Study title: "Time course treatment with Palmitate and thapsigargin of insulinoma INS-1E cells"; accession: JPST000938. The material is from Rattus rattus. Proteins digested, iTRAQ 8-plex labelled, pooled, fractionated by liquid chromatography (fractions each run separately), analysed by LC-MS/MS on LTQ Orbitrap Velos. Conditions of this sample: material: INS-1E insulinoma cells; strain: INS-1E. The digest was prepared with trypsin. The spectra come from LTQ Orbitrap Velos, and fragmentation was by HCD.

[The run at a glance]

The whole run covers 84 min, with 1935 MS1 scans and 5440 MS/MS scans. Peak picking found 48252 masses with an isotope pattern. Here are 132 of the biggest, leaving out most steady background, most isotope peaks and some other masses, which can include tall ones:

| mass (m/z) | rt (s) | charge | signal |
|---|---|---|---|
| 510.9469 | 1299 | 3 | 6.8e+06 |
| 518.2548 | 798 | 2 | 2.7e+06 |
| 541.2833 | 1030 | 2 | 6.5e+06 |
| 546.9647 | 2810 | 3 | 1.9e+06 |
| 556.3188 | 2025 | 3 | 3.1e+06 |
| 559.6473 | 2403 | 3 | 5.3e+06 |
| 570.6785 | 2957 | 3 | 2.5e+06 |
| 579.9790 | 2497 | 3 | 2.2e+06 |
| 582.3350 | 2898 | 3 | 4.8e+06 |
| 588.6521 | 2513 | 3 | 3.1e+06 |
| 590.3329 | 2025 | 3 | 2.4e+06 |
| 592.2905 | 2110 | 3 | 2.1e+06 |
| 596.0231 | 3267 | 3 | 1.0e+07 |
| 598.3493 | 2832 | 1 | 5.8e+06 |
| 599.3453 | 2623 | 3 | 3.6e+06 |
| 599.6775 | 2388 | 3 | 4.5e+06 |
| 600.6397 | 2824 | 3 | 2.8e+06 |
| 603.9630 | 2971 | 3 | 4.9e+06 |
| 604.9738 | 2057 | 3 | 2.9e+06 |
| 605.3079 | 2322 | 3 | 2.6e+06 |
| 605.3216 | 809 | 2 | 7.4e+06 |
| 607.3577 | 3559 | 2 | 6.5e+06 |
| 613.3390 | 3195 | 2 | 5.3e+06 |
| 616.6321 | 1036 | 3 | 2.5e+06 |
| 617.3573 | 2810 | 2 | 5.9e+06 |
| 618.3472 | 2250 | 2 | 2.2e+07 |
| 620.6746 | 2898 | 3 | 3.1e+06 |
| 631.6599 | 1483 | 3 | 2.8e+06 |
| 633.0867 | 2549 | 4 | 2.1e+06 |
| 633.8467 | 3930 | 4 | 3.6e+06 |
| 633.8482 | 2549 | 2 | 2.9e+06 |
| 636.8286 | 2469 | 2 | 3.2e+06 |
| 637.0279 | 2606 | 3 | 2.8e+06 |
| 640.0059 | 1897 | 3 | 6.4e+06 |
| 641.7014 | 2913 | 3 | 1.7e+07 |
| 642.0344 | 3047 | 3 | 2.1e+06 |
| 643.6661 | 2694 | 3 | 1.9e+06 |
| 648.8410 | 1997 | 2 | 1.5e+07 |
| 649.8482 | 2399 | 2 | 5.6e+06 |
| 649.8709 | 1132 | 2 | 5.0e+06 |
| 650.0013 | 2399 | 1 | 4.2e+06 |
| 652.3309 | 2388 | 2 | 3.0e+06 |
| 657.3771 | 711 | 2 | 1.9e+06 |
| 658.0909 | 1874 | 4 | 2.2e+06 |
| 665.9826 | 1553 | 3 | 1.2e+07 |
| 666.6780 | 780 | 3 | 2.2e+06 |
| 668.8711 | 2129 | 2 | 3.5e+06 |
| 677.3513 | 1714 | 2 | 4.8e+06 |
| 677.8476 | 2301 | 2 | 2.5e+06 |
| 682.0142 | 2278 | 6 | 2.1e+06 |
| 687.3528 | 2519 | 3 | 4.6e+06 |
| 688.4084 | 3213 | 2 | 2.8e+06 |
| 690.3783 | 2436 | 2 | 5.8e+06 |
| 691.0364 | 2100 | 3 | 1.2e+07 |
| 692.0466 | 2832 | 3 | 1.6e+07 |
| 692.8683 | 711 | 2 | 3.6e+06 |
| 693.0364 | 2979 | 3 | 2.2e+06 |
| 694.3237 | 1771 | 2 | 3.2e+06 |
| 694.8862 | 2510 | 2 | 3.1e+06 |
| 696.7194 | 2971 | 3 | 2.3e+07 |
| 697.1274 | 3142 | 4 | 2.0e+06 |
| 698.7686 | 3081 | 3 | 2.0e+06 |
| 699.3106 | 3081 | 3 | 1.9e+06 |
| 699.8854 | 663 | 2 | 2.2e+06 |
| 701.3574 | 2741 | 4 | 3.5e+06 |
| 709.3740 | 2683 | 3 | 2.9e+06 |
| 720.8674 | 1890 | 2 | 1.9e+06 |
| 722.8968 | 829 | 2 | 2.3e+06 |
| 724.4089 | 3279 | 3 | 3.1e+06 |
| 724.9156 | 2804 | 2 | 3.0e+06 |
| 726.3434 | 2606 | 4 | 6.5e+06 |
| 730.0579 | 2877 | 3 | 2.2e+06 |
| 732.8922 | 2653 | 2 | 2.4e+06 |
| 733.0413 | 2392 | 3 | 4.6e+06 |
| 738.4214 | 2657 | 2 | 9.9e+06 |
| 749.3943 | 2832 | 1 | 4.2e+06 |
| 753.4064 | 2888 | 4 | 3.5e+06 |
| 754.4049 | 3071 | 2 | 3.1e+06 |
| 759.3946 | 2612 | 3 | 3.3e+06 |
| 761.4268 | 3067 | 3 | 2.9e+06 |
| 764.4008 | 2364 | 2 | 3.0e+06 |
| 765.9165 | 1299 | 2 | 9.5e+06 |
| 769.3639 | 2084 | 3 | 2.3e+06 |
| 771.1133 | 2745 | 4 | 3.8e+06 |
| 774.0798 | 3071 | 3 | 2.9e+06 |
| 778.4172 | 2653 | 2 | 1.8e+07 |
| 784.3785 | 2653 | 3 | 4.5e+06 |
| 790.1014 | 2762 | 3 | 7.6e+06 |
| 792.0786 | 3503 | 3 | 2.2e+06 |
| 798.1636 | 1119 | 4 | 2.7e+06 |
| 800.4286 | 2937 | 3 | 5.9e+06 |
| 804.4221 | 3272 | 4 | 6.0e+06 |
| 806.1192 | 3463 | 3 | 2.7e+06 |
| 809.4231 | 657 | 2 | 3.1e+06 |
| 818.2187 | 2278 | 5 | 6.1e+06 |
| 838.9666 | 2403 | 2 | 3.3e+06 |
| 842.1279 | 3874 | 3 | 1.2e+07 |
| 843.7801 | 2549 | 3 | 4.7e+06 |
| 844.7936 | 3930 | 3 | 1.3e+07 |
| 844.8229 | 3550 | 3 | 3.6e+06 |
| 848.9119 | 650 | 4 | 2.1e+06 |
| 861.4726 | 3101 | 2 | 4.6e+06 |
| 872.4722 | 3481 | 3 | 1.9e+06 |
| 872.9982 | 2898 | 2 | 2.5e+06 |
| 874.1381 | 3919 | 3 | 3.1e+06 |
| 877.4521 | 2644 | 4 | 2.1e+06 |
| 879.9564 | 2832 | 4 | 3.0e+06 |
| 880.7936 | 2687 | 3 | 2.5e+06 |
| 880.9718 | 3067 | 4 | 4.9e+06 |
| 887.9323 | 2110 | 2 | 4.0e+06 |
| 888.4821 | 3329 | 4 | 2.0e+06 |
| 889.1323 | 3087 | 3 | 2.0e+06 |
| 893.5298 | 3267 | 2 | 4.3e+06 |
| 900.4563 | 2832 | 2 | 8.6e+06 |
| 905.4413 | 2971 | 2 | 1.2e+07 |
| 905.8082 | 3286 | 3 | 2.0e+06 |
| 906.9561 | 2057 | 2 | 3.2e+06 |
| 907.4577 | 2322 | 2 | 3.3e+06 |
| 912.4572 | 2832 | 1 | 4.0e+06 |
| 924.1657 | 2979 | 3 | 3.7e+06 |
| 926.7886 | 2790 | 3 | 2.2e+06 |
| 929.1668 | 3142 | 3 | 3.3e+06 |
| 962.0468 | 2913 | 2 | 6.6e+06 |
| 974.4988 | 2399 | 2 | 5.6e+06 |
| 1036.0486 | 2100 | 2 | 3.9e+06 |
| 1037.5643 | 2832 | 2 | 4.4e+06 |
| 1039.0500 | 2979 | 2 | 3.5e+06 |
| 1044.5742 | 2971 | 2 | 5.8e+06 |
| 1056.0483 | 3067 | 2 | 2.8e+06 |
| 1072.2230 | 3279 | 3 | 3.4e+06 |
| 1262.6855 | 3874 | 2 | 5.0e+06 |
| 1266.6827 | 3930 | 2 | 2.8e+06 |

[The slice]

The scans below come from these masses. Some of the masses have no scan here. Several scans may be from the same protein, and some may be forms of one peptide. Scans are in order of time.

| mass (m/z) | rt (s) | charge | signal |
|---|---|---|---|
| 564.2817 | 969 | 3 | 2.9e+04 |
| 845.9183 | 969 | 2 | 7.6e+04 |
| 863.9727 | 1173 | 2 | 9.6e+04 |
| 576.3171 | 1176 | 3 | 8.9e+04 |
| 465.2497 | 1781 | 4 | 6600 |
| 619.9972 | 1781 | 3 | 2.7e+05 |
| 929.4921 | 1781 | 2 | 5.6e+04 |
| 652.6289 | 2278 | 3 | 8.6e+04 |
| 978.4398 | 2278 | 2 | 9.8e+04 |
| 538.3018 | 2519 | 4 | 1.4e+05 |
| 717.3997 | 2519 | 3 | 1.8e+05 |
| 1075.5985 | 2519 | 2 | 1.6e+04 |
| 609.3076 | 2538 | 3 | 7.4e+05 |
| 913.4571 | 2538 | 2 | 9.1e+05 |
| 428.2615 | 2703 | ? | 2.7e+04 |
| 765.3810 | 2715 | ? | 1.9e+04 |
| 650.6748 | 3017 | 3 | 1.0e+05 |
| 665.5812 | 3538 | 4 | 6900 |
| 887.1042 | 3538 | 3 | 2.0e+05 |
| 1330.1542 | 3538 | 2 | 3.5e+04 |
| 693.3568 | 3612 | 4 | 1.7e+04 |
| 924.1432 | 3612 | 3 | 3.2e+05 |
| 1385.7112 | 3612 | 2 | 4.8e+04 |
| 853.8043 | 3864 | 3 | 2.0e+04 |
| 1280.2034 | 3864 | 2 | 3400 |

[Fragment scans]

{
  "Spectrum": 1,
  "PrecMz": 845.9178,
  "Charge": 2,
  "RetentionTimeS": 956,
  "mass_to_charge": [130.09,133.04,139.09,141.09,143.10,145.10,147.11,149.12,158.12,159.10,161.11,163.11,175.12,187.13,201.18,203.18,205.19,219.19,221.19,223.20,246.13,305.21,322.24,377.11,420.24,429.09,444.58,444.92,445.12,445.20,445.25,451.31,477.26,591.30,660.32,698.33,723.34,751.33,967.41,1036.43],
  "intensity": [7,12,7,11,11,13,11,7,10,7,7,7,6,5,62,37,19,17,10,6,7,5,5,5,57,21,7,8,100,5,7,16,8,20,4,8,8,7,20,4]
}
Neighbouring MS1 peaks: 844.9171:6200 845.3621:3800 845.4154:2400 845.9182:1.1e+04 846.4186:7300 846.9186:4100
Matched peaks: 451.31 [y1 +K(+304.21)]; 420.24 [b1 +(+304.21)-D]; 477.26 [b2 +G]; 591.30 [b3 +N]; 751.33 [b4 +C(+57.02)]; 967.41 [b6 +TD]; 723.34 [a4]; 377.11 [int(C(+57.02)TD)]; 133.04 [C(cam) immonium]; 305.21 [intact tag]
Peptide matches:
1) (+304.21)-DGNC(+57.02)TDC(+57.02)IK(+304.21) | 0.99
Protein: Mitochondrial import receptor subunit TOM34 (Tomm34, Q3KRD5, Rattus norvegicus)

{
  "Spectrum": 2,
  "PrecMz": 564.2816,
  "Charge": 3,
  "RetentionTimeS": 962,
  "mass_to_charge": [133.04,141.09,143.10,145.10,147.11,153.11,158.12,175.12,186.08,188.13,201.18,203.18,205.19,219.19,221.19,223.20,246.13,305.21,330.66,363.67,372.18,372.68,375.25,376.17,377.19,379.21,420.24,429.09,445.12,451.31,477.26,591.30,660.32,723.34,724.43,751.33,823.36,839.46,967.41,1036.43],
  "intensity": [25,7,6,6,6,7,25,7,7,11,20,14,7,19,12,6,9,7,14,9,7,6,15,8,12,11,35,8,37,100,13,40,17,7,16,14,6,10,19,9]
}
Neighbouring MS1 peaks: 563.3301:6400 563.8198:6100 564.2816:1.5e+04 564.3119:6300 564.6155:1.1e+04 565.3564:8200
The same neutral mass as scan 1, at another charge and at about the same time. Recurring here: that scan's b1, b2, b3, b4, b6 and y1.
Matched peaks: 451.31 [y1 +K(+304.21)]; 724.43 [y3 +C(+57.02)I]; 839.46 [y4 +D]; 420.24 [b1 +(+304.21)-D]; 477.26 [b2 +G]; 591.30 [b3 +N]; 751.33 [b4 +C(+57.02)]; 967.41 [b6 +TD]; 723.34 [a4]; 133.04 [C(cam) immonium]; 305.21 [intact tag]
Peptide matches:
1) (+304.21)-DGNC(+57.02)TDC(+57.02)IK(+304.21) | 0.99
Protein: Mitochondrial import receptor subunit TOM34 (Tomm34, Q3KRD5, Rattus norvegicus)

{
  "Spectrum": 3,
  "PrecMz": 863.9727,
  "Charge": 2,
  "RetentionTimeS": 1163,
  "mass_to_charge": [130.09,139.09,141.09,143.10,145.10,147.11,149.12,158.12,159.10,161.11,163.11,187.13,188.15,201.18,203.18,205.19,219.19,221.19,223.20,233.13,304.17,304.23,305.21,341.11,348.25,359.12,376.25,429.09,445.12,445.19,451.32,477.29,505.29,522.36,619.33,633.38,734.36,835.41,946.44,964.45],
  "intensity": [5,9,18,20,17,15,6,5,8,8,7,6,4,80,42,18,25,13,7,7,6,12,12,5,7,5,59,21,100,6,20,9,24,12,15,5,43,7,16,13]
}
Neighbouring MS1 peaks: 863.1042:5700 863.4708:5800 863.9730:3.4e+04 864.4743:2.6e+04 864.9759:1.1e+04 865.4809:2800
Matched peaks: 451.32 [y1 +K(+304.21)]; 522.36 [y2 +A]; 376.25 [b1 +(+304.21)-A]; 505.29 [b2 +E]; 619.33 [b3 +N]; 734.36 [b4 +D]; 964.45 [b6 +ET]; 633.38 [y3-NH3]; 946.44 [b6-H2O]; 348.25 [a1]; 477.29 [a2]; 341.11 [int(END-H2O)]; 359.12 [int(END)]; 305.21 [intact tag]
Peptide matches:
1) (+304.21)-AENDETLQAK(+304.21) | 0.99
Protein: Treacher Collins Franceschetti syndrome 1, homolog (Predicted), isoform CRA_a (Tcof1_predicted, A6IXE0, Rattus norvegicus)

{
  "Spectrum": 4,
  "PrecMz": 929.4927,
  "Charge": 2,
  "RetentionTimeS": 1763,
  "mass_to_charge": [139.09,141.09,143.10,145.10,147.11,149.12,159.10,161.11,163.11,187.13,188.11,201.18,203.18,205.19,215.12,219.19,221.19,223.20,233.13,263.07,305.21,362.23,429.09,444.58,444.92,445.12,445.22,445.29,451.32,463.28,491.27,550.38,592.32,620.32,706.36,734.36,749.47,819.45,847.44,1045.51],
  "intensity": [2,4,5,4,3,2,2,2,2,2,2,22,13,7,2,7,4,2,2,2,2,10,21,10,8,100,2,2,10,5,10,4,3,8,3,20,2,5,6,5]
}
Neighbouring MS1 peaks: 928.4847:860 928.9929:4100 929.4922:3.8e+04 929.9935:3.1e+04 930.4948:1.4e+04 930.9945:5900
Matched peaks: 451.32 [y1 +K(+304.21)]; 550.38 [y2 +V]; 749.47 [y4 +AQ]; 362.23 [b1 +(+304.21)-G]; 491.27 [b2 +E]; 620.32 [b3 +E]; 734.36 [b4 +N]; 847.44 [b5 +L]; 1045.51 [b7-CH4SO]; 463.28 [a2]; 592.32 [a3]; 706.36 [a4]; 819.45 [a5]; 305.21 [intact tag]
Peptide matches:
1) (+304.21)-GEENLM(+15.99)DAQVK(+304.21) | 0.99
Protein: T-complex protein 1 subunit theta (Cct8, D4ACB8, Rattus norvegicus)

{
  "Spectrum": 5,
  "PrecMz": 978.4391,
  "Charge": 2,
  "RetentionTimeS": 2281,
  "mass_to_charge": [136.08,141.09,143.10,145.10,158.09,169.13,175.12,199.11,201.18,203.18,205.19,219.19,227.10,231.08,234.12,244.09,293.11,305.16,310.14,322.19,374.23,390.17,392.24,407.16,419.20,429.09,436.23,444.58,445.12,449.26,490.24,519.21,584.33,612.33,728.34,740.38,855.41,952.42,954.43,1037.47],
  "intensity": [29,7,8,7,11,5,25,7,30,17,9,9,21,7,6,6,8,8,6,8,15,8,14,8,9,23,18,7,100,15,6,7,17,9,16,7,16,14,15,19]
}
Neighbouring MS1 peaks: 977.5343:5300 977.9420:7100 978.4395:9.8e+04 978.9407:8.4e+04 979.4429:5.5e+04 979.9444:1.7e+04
Matched peaks: 175.12 [y1 +R]; 322.19 [y2 +F]; 436.23 [y3 +N]; 728.34 [y5 +YE]; 954.43 [y7 +PE]; 392.24 [b1 +(+304.21)-S]; 449.26 [b2 +G]; 612.33 [b3 +Y]; 740.38 [b4 +Q]; 855.41 [b5 +D]; 158.09 [y1-NH3]; 305.16 [y2-NH3]; 419.20 [y3-NH3]; 1037.47 [y8-CH4SO]; 584.33 [a3]; 390.17 [int(PEY)]; 407.16 [int(YQD)]; 519.21 [int(PEYE)]; 136.08 [Y immonium]
Peptide matches:
1) (+304.21)-SGYQDM(+15.99)PEYENFR | 0.99
Protein: a variant or close relative of Protein transport protein SEC23 (Sec23b, A0A8I5ZKS5, Rattus norvegicus)

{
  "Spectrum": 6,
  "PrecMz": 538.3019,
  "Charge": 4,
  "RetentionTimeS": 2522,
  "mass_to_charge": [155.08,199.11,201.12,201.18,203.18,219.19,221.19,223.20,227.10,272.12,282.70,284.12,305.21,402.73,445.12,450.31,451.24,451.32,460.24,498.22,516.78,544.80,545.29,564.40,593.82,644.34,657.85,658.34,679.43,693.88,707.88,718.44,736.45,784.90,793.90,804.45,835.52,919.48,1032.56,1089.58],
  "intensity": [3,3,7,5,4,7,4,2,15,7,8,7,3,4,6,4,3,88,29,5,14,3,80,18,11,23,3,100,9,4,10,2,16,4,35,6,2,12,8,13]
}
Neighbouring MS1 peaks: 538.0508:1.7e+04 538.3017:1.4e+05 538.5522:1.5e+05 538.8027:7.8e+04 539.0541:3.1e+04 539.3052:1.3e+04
Matched peaks: 451.32 [y1 +K(+304.21)]; 564.40 [y2 +I]; 282.70 [y2++]; 679.43 [y3 +D]; 736.45 [y4 +G]; 835.52 [y5 +V]; 804.45 [b4]; 402.73 [b4++]; 919.48 [b5 +D]; 460.24 [b5++]; 1032.56 [b6 +L]; 516.78 [b6++]; 1089.58 [b7 +G]; 545.29 [b7++]; 593.82 [b8++ +P]; 658.34 [b9++ +E]; 707.88 [b10++ +V]; 793.90 [b12++ +GD]; 718.44 [y4-H2O]; 451.24 [b5-H2O++]; 784.90 [b12-H2O++]; 155.08 [int(GP)]; 199.11 [int(PE-CO)]; 227.10 [int(PE)]; 272.12 [int(VGD)]; 284.12 [int(GPE)]; 498.22 [int(PEVGD)]; 305.21 [intact tag]
Peptide matches:
1) (+304.21)-REVDDLGPEVGDIK(+304.21) | 0.99
Protein: RNA helicase (Dhx15, D3ZD97, Rattus norvegicus)

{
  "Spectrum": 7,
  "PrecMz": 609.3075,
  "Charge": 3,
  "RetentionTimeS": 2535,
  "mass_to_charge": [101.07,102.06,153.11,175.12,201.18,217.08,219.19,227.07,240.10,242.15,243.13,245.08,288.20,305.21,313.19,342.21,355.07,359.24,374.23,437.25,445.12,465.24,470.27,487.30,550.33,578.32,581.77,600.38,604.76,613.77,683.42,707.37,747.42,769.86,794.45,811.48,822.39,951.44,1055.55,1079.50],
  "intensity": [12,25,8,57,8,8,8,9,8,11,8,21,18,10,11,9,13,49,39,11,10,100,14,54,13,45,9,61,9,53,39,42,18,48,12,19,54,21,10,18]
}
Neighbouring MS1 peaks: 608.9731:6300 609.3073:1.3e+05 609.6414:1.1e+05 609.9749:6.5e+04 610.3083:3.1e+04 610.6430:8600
Matched peaks: 175.12 [y1 +R]; 288.20 [y2 +I]; 359.24 [y3 +A]; 487.30 [y4 +Q]; 600.38 [y5 +L]; 747.42 [y6 +M(+15.99)]; 465.24 [b1 +(+304.21)-C(+57.02)]; 578.32 [b2 +L]; 707.37 [b3 +E]; 822.39 [b4 +D]; 951.44 [b5 +E]; 1079.50 [b6 +Q]; 342.21 [y3-NH3]; 470.27 [y4-NH3]; 683.42 [y6-CH4SO]; 811.48 [y7-CH4SO]; 1055.55 [y9-CH4SO]; 437.25 [a1]; 550.33 [a2]; 217.08 [int(ED-CO)]; 227.07 [int(ED-H2O)]; 242.15 [int(LQ)]; 243.13 [int(LE)]; 245.08 [int(ED)]; 313.19 [int(LQA)]; 101.07 [Q immonium]; 102.06 [E immonium]; 305.21 [intact tag]
Peptide matches:
1) (+304.21)-C(+57.02)LEDEQM(+15.99)LQAIR | 0.99
Protein: Myotubularin related protein 7 (Mtmr7, A0A8I6GGY0, Rattus norvegicus)

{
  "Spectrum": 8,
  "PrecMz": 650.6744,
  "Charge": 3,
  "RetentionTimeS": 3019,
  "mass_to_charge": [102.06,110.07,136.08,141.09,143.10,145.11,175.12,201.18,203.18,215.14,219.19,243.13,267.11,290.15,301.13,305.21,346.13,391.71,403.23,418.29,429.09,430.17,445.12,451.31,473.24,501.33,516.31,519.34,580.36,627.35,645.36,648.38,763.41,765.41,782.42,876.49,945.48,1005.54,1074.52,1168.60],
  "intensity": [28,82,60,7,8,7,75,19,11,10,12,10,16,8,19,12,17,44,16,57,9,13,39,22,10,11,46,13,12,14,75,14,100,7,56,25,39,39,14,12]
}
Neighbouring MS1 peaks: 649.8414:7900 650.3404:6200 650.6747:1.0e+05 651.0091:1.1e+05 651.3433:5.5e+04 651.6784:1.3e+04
Matched peaks: 175.12 [y1 +R]; 290.15 [y2 +D]; 403.23 [y3 +L]; 516.31 [y4 +L]; 645.36 [y5 +E]; 782.42 [y6 +H]; 391.71 [y6++]; 945.48 [y7 +Y]; 473.24 [y7++]; 1074.52 [y8 +E]; 418.29 [b1 +(+304.21)-L]; 519.34 [b2 +T]; 648.38 [b3 +E]; 763.41 [b4 +D]; 876.49 [b5 +L]; 1005.54 [b6 +E]; 1168.60 [b7 +Y]; 627.35 [y5-H2O]; 501.33 [b2-H2O]; 215.14 [int(LE-CO)]; 243.13 [int(LE)]; 267.11 [int(HE)]; 301.13 [int(YH)]; 346.13 [int(TED)]; 430.17 [int(EYH)]; 102.06 [E immonium]; 110.07 [H immonium]; 136.08 [Y immonium]; 305.21 [intact tag]
Peptide matches:
1) (+304.21)-LTEDLEYHELLDR | 0.99
Protein: Oxysterol-binding protein (Osbp, D4A9D8, Rattus norvegicus)

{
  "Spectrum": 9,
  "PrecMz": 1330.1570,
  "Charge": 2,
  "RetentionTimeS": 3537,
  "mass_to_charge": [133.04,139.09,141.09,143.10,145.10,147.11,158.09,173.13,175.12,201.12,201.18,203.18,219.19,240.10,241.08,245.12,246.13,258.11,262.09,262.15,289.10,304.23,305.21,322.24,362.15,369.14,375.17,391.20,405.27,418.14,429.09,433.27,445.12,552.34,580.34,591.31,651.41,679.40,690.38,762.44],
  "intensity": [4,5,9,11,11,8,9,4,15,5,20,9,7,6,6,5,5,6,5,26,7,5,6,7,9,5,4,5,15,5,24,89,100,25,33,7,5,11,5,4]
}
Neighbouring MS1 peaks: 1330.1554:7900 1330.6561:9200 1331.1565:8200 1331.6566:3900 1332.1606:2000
Matched peaks: 175.12 [y1 +R]; 262.15 [y2 +S]; 391.20 [y3 +E]; 591.31 [y5 +TV]; 690.38 [y6 +V]; 433.27 [b1 +(+304.21)-Q]; 580.34 [b2 +F]; 679.40 [b3 +V]; 158.09 [y1-NH3]; 245.12 [y2-NH3]; 762.44 [b4-H2O]; 405.27 [a1]; 552.34 [a2]; 651.41 [a3]; 173.13 [int(VT-CO)]; 201.12 [int(VT)]; 240.10 [int(QE-H2O)]; 258.11 [int(QE)]; 262.09 [int(TC(+57.02))]; 289.10 [int(C(+57.02)Q)]; 375.17 [int(TC(+57.02)I)]; 418.14 [int(C(+57.02)QE)]; 133.04 [C(cam) immonium]; 305.21 [intact tag]
Peptide matches:
1) (+304.21)-QFVTC(+57.02)ILC(+57.02)QEEQEVTVESR | 0.90
Protein: E3 ubiquitin-protein ligase (Ubr2, D5MTH0, Rattus norvegicus)

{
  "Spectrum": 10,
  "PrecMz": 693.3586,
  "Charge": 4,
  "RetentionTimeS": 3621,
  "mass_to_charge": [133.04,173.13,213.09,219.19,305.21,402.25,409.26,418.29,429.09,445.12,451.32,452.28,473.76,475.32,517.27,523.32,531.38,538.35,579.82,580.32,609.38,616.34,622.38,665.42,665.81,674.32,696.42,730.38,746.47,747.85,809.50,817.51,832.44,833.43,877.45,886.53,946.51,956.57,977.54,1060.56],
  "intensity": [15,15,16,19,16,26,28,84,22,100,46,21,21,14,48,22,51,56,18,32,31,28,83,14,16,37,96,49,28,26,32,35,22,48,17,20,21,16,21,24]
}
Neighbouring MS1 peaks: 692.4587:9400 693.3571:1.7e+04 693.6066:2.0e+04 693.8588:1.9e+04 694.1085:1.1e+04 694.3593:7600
Matched peaks: 402.25 [y3 +NIR]; 517.27 [y4 +D]; 616.34 [y5 +V]; 730.38 [y6 +N]; 877.45 [y7 +F]; 674.32 [y12++]; 747.85 [y13++ +F]; 418.29 [b1 +(+304.21)-L]; 531.38 [b2 +I]; 746.47 [b4 +SQ]; 817.51 [b5 +A]; 977.54 [b6 +C(+57.02)]; 665.81 [y12-NH3++]; 133.04 [C(cam) immonium]; 305.21 [intact tag]
Peptide matches:
1) (+304.21)-LISQAC(+57.02)VSIFPDSGNFNVDNIR | 0.99
Protein: T-complex protein 1 subunit theta (Cct8, D4ACB8, Rattus norvegicus)

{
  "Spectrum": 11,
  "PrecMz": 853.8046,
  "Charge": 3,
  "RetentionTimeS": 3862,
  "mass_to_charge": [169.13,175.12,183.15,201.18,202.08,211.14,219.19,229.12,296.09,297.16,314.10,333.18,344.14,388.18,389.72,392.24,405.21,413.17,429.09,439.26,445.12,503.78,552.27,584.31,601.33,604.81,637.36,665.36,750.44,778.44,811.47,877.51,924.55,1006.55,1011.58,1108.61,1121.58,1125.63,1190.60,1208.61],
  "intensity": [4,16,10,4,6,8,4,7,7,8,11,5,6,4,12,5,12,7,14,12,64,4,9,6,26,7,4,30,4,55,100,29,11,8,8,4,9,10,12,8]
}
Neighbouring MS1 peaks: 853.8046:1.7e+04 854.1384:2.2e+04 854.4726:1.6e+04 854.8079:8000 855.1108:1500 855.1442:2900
Matched peaks: 175.12 [y1 +R]; 405.21 [y3 +TE]; 601.33 [y5 +PV]; 811.47 [y7 +PL]; 924.55 [y8 +L]; 1011.58 [y9 +S]; 1125.63 [y10 +N]; 392.24 [b1 +(+304.21)-S]; 552.27 [b2 +C(+57.02)]; 665.36 [b3 +L]; 778.44 [b4 +I]; 877.51 [b5 +V]; 1006.55 [b6 +E]; 1121.58 [b7 +D]; 1208.61 [b8 +S]; 388.18 [y3-NH3]; 584.31 [y5-NH3]; 1108.61 [y10-NH3]; 1190.60 [b8-H2O]; 637.36 [a3]; 750.44 [a4]; 183.15 [int(LP-CO)]; 202.08 [int(NS)]; 211.14 [int(LP)]; 229.12 [int(VE)]; 344.14 [int(VED)]
Peptide matches:
1) (+304.21)-SC(+57.02)LIVEDSLLNSLPLPVTER | 0.99
Protein: RCG37902 (Lrrc8b, A6K5Q4, Rattus norvegicus)

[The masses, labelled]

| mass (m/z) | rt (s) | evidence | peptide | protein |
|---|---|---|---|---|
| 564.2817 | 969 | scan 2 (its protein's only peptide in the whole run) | (+304.21)-DGNC(+57.02)TDC(+57.02)IK(+304.21) | Tomm34 (rests on one peptide) |
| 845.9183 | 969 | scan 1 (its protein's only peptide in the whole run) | (+304.21)-DGNC(+57.02)TDC(+57.02)IK(+304.21) | Tomm34 (rests on one peptide) |
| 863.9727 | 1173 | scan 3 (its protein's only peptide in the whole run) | (+304.21)-AENDETLQAK(+304.21) | Treacher Collins Franceschetti syndrome 1, homolog (Predicted), isoform CRA_a (A6IXE0) (rests on one peptide) |
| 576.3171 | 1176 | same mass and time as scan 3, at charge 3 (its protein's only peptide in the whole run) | (+304.21)-AENDETLQAK(+304.21) | Treacher Collins Franceschetti syndrome 1, homolog (Predicted), isoform CRA_a (A6IXE0) (rests on one peptide) |
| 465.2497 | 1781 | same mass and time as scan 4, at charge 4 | (+304.21)-GEENLM(+15.99)DAQVK(+304.21) | Cct8 |
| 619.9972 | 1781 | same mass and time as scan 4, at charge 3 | (+304.21)-GEENLM(+15.99)DAQVK(+304.21) | Cct8 |
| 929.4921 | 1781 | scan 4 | (+304.21)-GEENLM(+15.99)DAQVK(+304.21) | Cct8 |
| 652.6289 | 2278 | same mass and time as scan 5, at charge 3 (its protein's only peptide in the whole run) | (+304.21)-SGYQDM(+15.99)PEYENFR | a variant or close relative of Sec23b (rests on one peptide) |
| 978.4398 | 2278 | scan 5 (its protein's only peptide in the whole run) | (+304.21)-SGYQDM(+15.99)PEYENFR | a variant or close relative of Sec23b (rests on one peptide) |
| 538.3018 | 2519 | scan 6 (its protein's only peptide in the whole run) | (+304.21)-REVDDLGPEVGDIK(+304.21) | Dhx15 (rests on one peptide) |
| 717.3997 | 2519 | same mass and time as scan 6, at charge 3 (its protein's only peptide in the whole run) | (+304.21)-REVDDLGPEVGDIK(+304.21) | Dhx15 (rests on one peptide) |
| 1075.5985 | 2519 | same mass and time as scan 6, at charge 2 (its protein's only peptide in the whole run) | (+304.21)-REVDDLGPEVGDIK(+304.21) | Dhx15 (rests on one peptide) |
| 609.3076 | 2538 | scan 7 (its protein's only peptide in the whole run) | (+304.21)-C(+57.02)LEDEQM(+15.99)LQAIR | Mtmr7 (rests on one peptide) |
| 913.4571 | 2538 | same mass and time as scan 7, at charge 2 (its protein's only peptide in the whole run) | (+304.21)-C(+57.02)LEDEQM(+15.99)LQAIR | Mtmr7 (rests on one peptide) |
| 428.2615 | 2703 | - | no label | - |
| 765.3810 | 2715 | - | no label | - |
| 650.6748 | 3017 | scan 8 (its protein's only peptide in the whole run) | (+304.21)-LTEDLEYHELLDR | Osbp (rests on one peptide) |
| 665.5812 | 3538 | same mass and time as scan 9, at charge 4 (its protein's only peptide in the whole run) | (+304.21)-QFVTC(+57.02)ILC(+57.02)QEEQEVTVESR | Ubr2 (rests on one peptide) |
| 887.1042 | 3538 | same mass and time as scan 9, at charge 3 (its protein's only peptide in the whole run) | (+304.21)-QFVTC(+57.02)ILC(+57.02)QEEQEVTVESR | Ubr2 (rests on one peptide) |
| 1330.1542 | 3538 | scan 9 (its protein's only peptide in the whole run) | (+304.21)-QFVTC(+57.02)ILC(+57.02)QEEQEVTVESR | Ubr2 (rests on one peptide) |
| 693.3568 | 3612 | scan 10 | (+304.21)-LISQAC(+57.02)VSIFPDSGNFNVDNIR | Cct8 |
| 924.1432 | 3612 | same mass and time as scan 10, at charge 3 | (+304.21)-LISQAC(+57.02)VSIFPDSGNFNVDNIR | Cct8 |
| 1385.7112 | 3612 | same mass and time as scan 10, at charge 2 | (+304.21)-LISQAC(+57.02)VSIFPDSGNFNVDNIR | Cct8 |
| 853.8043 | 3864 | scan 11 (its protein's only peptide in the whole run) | (+304.21)-SC(+57.02)LIVEDSLLNSLPLPVTER | Lrrc8b (rests on one peptide) |
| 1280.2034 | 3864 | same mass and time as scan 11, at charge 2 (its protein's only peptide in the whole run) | (+304.21)-SC(+57.02)LIVEDSLLNSLPLPVTER | Lrrc8b (rests on one peptide) |

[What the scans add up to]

- Scans 4 and 10: 2 peptides of T-complex protein 1 subunit theta (Cct8, D4ACB8, Rattus norvegicus). These scans cover residues 182-203 and 271-281 of its 548 residues.